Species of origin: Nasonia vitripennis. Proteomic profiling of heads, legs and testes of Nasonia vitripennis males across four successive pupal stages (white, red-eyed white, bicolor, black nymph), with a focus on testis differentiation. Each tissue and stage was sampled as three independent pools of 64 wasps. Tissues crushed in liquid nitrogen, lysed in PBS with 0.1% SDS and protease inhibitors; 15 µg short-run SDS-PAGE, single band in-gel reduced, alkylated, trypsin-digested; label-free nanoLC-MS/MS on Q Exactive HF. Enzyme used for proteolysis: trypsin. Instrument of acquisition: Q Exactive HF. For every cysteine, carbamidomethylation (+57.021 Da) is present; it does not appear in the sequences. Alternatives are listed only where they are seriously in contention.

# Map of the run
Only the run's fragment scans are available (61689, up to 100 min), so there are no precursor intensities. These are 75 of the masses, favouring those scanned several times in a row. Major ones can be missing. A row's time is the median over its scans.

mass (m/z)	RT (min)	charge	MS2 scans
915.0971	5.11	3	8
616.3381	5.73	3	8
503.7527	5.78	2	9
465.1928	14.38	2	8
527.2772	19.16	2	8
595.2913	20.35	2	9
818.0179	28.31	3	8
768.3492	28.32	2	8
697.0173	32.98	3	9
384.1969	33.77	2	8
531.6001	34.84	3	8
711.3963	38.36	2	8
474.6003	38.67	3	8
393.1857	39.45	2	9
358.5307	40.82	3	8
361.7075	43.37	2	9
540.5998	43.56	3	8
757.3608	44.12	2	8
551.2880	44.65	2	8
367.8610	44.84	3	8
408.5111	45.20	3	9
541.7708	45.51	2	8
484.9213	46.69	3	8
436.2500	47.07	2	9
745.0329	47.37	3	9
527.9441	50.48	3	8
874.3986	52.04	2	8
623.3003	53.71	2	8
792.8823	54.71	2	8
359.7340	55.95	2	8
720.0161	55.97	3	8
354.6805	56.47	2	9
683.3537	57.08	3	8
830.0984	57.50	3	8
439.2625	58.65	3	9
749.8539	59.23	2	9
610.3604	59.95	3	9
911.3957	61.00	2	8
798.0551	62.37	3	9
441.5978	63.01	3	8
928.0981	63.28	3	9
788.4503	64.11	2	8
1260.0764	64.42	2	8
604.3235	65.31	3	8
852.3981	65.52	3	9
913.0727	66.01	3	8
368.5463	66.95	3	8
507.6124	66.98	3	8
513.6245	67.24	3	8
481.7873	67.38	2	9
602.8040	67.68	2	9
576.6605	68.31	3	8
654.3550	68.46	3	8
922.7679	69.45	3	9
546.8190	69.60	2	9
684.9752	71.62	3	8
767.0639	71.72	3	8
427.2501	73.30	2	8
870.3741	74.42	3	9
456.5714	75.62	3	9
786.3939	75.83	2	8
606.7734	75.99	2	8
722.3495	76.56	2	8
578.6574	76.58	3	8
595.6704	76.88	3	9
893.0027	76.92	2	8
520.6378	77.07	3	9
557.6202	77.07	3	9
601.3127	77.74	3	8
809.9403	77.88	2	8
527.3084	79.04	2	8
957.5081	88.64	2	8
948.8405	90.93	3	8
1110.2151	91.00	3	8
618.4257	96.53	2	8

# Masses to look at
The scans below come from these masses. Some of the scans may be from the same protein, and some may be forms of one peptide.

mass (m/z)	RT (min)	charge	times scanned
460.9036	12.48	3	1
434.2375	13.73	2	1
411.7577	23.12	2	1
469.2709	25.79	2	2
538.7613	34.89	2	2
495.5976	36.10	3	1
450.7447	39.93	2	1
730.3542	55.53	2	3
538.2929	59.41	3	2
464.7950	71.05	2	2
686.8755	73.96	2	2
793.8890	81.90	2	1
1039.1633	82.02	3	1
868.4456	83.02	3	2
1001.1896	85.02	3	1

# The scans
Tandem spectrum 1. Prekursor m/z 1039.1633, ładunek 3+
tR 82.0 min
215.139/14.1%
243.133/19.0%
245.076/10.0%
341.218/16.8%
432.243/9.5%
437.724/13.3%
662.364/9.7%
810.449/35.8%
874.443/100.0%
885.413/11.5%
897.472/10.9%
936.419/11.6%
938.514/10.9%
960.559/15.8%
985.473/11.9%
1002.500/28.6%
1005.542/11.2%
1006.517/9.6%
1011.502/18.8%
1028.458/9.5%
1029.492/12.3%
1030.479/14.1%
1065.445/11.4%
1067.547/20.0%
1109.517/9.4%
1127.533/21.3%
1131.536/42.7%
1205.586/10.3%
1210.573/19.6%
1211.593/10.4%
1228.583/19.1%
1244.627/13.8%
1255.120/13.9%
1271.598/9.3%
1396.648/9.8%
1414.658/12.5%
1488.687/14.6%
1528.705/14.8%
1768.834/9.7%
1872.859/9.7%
Proposed peptides:
1) ELVDGVYHDVTWNVDEIEQPDM(+15.99)LNLR: 0.90
Peak annotations: 662.364 = y5, 874.443 = y7, 437.724 = y7++, 1002.500 = y8, 1131.536 = y9, 1244.627 = y10, 1488.687 = y12, 243.133 = b2, 1028.458 = b9, 1127.533 = b10, 1228.583 = b11, 1414.658 = b12, 1528.705 = b13, 936.419 = b16++, 810.449 = y7-CH4SO, 985.473 = y8-NH3, 1067.547 = y9-CH4SO, 1109.517 = b10-H2O, 1210.573 = b11-H2O, 1396.648 = b12-H2O, 215.139 = a2, 245.076 = internal DE, 341.218 = internal LNL

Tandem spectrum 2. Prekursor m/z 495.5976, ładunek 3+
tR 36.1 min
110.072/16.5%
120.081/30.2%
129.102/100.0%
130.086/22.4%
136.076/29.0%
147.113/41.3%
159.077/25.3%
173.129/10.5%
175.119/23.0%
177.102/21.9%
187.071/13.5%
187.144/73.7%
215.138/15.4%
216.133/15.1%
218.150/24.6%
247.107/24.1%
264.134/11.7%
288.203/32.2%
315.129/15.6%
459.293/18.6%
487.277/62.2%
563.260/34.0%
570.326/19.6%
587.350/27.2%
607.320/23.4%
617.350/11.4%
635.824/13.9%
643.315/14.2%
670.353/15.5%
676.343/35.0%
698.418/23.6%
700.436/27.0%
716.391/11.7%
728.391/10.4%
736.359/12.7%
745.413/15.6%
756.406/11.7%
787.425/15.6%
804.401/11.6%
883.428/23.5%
Proposed peptides:
1) TIATSKFEPTYAR: 0.90
Peak annotations: 175.119 = y1, 607.320 = y5, 736.359 = y6, 883.428 = y7, 635.824 = y11++, 215.138 = b2, 187.144 = a2, 120.081 = immonium F, 136.076 = immonium Y

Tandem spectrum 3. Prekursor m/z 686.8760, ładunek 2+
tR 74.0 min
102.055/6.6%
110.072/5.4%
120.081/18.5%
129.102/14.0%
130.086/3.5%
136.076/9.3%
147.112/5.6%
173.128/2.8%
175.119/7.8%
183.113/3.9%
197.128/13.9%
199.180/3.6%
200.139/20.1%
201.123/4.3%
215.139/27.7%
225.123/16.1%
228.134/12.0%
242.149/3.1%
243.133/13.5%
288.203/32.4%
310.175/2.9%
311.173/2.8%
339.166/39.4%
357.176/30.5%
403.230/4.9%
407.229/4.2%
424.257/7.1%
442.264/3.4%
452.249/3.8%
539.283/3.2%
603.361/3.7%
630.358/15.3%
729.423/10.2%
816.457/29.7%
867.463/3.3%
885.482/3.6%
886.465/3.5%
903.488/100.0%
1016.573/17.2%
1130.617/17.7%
Proposed peptides:
1) ELNISSVNLDLR: 0.99
Peak annotations: 175.119 = y1, 288.203 = y2, 403.230 = y3, 630.358 = y5, 729.423 = y6, 816.457 = y7, 903.488 = y8, 452.249 = y8++, 1016.573 = y9, 1130.617 = y10, 243.133 = b2, 357.176 = b3, 885.482 = y8-H2O, 886.465 = y8-NH3, 225.123 = b2-H2O, 339.166 = b3-H2O, 539.283 = b5-H2O, 102.055 = a1, 215.139 = a2, 173.128 = internal IS-CO, 183.113 = internal IS-H2O, 200.139 = internal LN-CO, 201.123 = internal IS, 228.134 = internal LN

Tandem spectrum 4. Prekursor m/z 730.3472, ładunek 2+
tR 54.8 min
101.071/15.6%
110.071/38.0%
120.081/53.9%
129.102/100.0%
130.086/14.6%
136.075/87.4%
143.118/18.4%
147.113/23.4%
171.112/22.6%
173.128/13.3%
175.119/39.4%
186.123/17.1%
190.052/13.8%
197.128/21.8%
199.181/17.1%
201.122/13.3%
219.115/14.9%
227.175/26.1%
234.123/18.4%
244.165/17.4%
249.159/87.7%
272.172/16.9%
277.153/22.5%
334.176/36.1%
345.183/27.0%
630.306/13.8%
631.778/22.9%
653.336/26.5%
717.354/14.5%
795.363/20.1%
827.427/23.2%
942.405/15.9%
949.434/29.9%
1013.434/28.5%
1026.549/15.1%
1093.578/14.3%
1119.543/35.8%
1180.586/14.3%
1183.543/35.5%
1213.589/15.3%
Proposed peptides:
1) YIGLAM(+15.99)DENYVR: 0.99
Peak annotations: 175.119 = y1, 795.363 = y6, 942.405 = y7, 1013.434 = y8, 1183.543 = y10, 277.153 = b2, 334.176 = b3, 949.434 = y8-CH4SO, 1119.543 = y10-CH4SO, 249.159 = a2, 136.075 = immonium Y

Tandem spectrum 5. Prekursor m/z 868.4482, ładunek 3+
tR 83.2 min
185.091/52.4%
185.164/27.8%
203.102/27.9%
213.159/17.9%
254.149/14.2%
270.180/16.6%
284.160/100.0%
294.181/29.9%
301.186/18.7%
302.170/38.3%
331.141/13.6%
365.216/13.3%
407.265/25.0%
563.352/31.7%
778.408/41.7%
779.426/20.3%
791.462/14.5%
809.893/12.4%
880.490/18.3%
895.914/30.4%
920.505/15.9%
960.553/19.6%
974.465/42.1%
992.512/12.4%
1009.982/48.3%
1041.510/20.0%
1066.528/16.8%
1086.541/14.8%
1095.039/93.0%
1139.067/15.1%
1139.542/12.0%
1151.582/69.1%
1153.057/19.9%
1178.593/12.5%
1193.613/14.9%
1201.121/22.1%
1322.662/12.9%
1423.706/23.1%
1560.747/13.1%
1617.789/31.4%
Proposed peptides:
1) TTVLGLACAVGHTECLEEVGVIFK: 0.99
Peak annotations: 294.181 = y2, 407.265 = y3, 563.352 = y5, 791.462 = y7, 920.505 = y8, 1193.613 = y10, 1322.662 = y11, 1423.706 = y12, 1617.789 = y14, 974.465 = y17++, 1009.982 = y18++, 1066.528 = y19++, 1095.039 = y20++, 1151.582 = y21++, 1201.121 = y22++, 203.102 = b2, 302.170 = b3, 185.091 = b2-H2O, 284.160 = b3-H2O, 185.164 = internal VL-CO, 213.159 = internal VL, 270.180 = internal VLG, 331.141 = internal CAV

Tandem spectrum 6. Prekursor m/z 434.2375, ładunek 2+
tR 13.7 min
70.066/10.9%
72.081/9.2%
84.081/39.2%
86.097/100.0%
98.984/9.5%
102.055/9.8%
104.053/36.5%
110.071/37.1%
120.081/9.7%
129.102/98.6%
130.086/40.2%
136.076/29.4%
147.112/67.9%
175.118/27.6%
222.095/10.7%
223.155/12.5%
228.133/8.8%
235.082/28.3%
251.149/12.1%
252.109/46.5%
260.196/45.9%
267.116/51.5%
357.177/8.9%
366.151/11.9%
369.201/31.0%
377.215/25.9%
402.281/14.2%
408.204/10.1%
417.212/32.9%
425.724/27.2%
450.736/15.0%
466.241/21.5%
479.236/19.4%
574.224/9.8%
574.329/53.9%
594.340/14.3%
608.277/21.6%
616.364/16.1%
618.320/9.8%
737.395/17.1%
Proposed peptides:
1) NHNIEIK: 0.99
Peak annotations: 147.112 = y1, 260.196 = y2, 616.364 = y5, 377.215 = y6++, 252.109 = b2, 366.151 = b3, 479.236 = b4, 608.277 = b5, 129.102 = y1-H2O, 130.086 = y1-NH3, 235.082 = b2-NH3, 425.724 = precursor-NH3++, 228.133 = internal NI, 357.177 = internal NIE, 84.081 = immonium K-NH3, 86.097 = immonium L/I, 102.055 = immonium E, 110.071 = immonium H

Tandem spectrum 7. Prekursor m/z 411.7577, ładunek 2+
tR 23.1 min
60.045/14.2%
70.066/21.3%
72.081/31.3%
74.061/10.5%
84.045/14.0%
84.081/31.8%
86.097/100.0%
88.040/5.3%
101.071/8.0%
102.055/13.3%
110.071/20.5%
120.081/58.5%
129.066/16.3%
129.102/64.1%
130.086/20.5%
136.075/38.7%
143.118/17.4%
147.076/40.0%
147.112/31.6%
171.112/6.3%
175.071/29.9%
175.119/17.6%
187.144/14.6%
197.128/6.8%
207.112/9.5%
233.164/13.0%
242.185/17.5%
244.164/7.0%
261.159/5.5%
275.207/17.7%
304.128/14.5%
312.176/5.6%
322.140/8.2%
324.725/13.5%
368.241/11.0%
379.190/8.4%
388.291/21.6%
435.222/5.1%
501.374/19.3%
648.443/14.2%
Proposed peptides:
1) SSFILKK: 0.99
Peak annotations: 147.112 = y1, 275.207 = y2, 388.291 = y3, 501.374 = y4, 648.443 = y5, 324.725 = y5++, 368.241 = y6++, 175.071 = b2, 322.140 = b3, 435.222 = b4, 129.102 = y1-H2O, 130.086 = y1-NH3, 304.128 = b3-H2O, 60.045 = a1, 147.076 = a2, 233.164 = internal FI-CO, 242.185 = internal LK, 261.159 = internal FI, 84.081 = immonium K-NH3, 86.097 = immonium L/I, 120.081 = immonium F

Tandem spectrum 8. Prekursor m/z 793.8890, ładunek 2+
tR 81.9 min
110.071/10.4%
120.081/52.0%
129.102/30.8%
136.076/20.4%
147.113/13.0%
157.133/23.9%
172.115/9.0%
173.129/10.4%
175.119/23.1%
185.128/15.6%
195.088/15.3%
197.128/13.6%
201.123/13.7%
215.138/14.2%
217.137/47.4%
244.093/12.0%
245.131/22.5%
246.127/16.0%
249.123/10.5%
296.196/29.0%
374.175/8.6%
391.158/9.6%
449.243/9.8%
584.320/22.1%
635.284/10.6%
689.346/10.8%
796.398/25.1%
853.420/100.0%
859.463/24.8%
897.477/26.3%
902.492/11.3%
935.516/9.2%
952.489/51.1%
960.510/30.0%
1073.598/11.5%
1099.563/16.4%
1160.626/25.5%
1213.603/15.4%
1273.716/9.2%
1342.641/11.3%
Proposed peptides:
1) MLENFVGPDVFYR: 0.99
Peak annotations: 175.119 = y1, 584.320 = y4, 796.398 = y6, 853.420 = y7, 952.489 = y8, 1099.563 = y9, 1213.603 = y10, 1342.641 = y11, 245.131 = b2, 374.175 = b3, 635.284 = b5, 217.137 = a2, 244.093 = internal EN, 391.158 = internal ENF, 120.081 = immonium F, 136.076 = immonium Y

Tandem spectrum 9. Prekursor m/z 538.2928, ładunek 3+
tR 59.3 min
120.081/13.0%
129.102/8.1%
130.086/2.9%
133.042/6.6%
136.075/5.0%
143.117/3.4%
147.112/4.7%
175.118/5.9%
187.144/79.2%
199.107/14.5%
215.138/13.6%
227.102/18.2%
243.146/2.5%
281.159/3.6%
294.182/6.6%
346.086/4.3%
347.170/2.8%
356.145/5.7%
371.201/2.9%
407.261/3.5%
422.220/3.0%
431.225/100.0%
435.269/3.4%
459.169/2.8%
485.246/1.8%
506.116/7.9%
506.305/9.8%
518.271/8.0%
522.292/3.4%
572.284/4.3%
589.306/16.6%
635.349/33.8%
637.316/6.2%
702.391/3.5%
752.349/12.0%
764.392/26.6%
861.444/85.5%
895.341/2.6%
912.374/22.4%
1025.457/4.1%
Proposed peptides: no peptide assigned
A peptide near this m/z would explain some peaks: NKQFAICDDDLFK, 3+, precursor 538.59. Ions: 147.112 = y1, 243.146 = b2, 294.182 = y2, 371.201 = b3, 518.271 = b4, 522.292 = y4, 589.306 = b5, 637.316 = y5, 702.391 = b6, 752.349 = y6, 912.374 = y7, 1025.457 = y8

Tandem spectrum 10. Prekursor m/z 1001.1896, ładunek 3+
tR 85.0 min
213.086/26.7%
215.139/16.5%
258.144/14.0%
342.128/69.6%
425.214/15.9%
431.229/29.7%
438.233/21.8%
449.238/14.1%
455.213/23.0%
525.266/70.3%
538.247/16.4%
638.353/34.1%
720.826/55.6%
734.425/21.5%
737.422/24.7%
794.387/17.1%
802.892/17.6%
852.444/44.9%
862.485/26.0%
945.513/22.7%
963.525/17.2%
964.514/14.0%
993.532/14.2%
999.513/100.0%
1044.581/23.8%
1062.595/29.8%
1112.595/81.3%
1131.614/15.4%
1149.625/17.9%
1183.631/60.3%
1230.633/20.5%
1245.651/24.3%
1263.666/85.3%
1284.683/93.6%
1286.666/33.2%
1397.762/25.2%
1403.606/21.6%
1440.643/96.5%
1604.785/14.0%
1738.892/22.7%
Proposed peptides:
1) LSSHPIVQTVSNPDEITAIFDVISYQK: 0.99
Peak annotations: 438.233 = y3, 525.266 = y4, 638.353 = y5, 737.422 = y6, 852.444 = y7, 999.513 = y8, 1112.595 = y9, 1183.631 = y10, 1284.683 = y11, 1397.762 = y12, 1738.892 = y15, 425.214 = b4, 734.425 = b7, 862.485 = b8, 963.525 = b9, 1062.595 = b10, 1149.625 = b11, 1263.666 = b12, 1604.785 = b15, 802.892 = b15++, 258.144 = y2-NH3, 945.513 = b9-H2O, 1044.581 = b10-H2O, 1131.614 = b11-H2O, 1245.651 = b12-H2O, 794.387 = b15-NH3++, 1230.633 = b23-NH3++, 213.086 = internal PD, 215.139 = internal IT, 342.128 = internal PDE, 455.213 = internal PDEI

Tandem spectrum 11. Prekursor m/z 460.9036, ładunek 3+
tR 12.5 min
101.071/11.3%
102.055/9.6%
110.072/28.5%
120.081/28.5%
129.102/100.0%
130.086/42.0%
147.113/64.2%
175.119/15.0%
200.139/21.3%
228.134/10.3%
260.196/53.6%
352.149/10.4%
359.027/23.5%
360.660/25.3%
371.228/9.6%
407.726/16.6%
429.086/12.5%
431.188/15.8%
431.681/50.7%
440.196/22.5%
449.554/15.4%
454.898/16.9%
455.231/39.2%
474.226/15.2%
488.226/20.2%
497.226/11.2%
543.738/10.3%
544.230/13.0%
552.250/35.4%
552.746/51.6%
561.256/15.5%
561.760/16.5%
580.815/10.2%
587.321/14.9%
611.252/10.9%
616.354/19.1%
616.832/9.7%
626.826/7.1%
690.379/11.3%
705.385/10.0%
Proposed peptides:
1) QNDRNHNIEIK: 0.90
Peak annotations: 147.113 = y1, 260.196 = y2, 626.826 = y10++, 440.196 = b7++, 561.256 = b9++, 129.102 = y1-H2O, 130.086 = y1-NH3, 371.228 = y3-H2O, 611.252 = b5-NH3, 431.188 = b7-H2O++, 431.681 = b7-NH3++, 488.226 = b8-NH3++, 552.250 = b9-H2O++, 552.746 = b9-NH3++, 101.071 = a1, 454.898 = precursor-H2O+++, 455.231 = precursor-NH3+++, 200.139 = internal NI-CO, 228.134 = internal NI, 102.055 = immonium E, 110.072 = immonium H, 561.760 = b9++ iso1

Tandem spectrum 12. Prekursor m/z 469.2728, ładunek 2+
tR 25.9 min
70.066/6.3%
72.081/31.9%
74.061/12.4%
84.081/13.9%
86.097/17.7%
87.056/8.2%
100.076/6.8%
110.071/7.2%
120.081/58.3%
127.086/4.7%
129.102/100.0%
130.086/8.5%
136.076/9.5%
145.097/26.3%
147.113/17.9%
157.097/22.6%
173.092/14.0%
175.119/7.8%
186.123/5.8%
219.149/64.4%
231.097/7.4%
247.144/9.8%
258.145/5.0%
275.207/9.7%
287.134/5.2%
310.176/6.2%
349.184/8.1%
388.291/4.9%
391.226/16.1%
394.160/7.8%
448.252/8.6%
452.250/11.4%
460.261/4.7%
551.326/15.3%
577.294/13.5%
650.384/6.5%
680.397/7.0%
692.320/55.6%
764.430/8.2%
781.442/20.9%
Proposed peptides:
1) GVTEYLKK: 0.99
Peak annotations: 147.113 = y1, 275.207 = y2, 388.291 = y3, 680.397 = y5, 781.442 = y6, 391.226 = y6++, 157.097 = b2, 258.145 = b3, 130.086 = y1-NH3, 129.102 = a2, 460.261 = precursor-H2O++, 231.097 = internal TE, 394.160 = internal TEY, 72.081 = immonium V, 74.061 = immonium T, 84.081 = immonium K-NH3, 86.097 = immonium L/I, 136.076 = immonium Y
Probably co-isolated: FVDEVSSR, 2+, precursor 469.73. Ions: 175.119 = y1, 247.144 = b2, 349.184 = y3, 448.252 = y4, 577.294 = y5, 692.320 = y6

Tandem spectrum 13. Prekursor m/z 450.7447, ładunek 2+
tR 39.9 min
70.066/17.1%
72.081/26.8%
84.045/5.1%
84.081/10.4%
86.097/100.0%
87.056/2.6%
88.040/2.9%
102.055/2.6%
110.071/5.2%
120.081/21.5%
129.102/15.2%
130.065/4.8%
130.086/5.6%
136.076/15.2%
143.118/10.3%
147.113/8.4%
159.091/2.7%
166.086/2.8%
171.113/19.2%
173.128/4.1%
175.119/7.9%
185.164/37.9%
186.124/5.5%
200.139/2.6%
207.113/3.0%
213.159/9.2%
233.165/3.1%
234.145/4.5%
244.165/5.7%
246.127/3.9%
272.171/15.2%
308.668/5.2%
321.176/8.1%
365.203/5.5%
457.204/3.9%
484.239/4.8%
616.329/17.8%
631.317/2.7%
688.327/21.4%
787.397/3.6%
Proposed peptides:
1) IVGFYSSK: 0.99
Peak annotations: 147.113 = y1, 234.145 = y2, 321.176 = y3, 484.239 = y4, 688.327 = y6, 787.397 = y7, 213.159 = b2, 129.102 = y1-H2O, 130.086 = y1-NH3, 185.164 = a2, 72.081 = immonium V, 84.081 = immonium K-NH3, 86.097 = immonium L/I, 120.081 = immonium F, 136.076 = immonium Y

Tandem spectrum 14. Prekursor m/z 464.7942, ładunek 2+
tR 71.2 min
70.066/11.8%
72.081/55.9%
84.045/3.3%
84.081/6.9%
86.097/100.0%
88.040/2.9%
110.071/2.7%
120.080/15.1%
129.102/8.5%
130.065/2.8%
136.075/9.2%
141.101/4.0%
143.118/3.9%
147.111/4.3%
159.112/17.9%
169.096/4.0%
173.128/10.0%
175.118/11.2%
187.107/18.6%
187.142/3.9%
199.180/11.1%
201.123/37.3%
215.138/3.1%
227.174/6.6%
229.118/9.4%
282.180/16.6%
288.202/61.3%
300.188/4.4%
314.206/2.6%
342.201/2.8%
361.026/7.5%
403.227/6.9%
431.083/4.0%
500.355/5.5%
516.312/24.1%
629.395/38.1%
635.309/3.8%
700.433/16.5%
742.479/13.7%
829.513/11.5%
Proposed peptides:
1) VSILLDIR: 0.99
Peak annotations: 175.118 = y1, 288.202 = y2, 403.227 = y3, 516.312 = y4, 629.395 = y5, 742.479 = y6, 829.513 = y7, 187.107 = b2, 300.188 = b3, 169.096 = b2-H2O, 282.180 = b3-H2O, 159.112 = a2, 173.128 = internal SI-CO, 199.180 = internal IL-CO, 201.123 = internal SI, 227.174 = internal IL, 229.118 = internal LD, 314.206 = internal SIL, 342.201 = internal LLD, 72.081 = immonium V, 86.097 = immonium L/I, 88.040 = immonium D

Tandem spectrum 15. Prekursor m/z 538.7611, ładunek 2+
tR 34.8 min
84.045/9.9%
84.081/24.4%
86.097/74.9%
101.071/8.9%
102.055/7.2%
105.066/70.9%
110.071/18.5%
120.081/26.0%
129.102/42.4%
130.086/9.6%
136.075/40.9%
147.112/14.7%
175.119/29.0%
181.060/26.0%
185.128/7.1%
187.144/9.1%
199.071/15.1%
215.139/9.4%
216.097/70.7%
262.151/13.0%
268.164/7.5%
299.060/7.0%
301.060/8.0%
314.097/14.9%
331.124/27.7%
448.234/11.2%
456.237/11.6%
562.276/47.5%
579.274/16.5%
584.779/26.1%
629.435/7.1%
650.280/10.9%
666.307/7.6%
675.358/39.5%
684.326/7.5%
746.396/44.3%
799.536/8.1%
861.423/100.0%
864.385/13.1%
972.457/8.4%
Proposed peptides:
1) SQDALNCLR: 0.99
Peak annotations: 175.119 = y1, 448.234 = y3, 562.276 = y4, 675.358 = y5, 746.396 = y6, 861.423 = y7, 216.097 = b2, 331.124 = b3, 972.457 = y8-NH3, 199.071 = b2-NH3, 314.097 = b3-NH3, 185.128 = internal AL, 84.045 = immonium Q-NH3, 86.097 = immonium L/I, 101.071 = immonium Q

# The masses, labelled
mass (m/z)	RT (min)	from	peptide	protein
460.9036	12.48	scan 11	QNDRNHNIEIK	Aminopeptidase (A0A7M7TCR3)
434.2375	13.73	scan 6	NHNIEIK	Aminopeptidase (A0A7M7TCR3)
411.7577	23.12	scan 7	SSFILKK	Aminopeptidase (A0A7M7TCR3)
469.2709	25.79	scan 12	GVTEYLKK	Aminopeptidase (A0A7M7TCR3)
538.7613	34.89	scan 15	SQDALNCLR	Aminopeptidase (A0A7M7TCR3)
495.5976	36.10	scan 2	TIATSKFEPTYAR	Aminopeptidase (A0A7M7TCR3)
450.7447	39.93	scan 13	IVGFYSSK	Aminopeptidase (A0A7M7TCR3)
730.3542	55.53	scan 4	YIGLAM(+15.99)DENYVR	Aminopeptidase (A0A7M7TCR3)
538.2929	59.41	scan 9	no label	-
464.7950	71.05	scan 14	VSILLDIR	Aminopeptidase (A0A7M7TCR3)
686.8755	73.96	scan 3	ELNISSVNLDLR	Aminopeptidase (A0A7M7TCR3)
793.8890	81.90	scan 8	MLENFVGPDVFYR	Aminopeptidase (A0A7M7TCR3)
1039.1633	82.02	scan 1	ELVDGVYHDVTWNVDEIEQPDM(+15.99)LNLR	Aminopeptidase (A0A7M7TCR3)
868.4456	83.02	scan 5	TTVLGLACAVGHTECLEEVGVIFK	Aminopeptidase (A0A7M7TCR3)
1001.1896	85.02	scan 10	LSSHPIVQTVSNPDEITAIFDVISYQK	Aminopeptidase (A0A7M7TCR3)

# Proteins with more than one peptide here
- Scans 1, 2, 3, 4, 5, 6, 7, 8, 10, 11, 12, 13, 14 and 15: 14 peptides of Aminopeptidase (A0A7M7TCR3). These scans cover residues 108-115, 127-149, 187-194, 204-216, 451-477, 484-504, 721-770 and 831-858 of its 964 residues.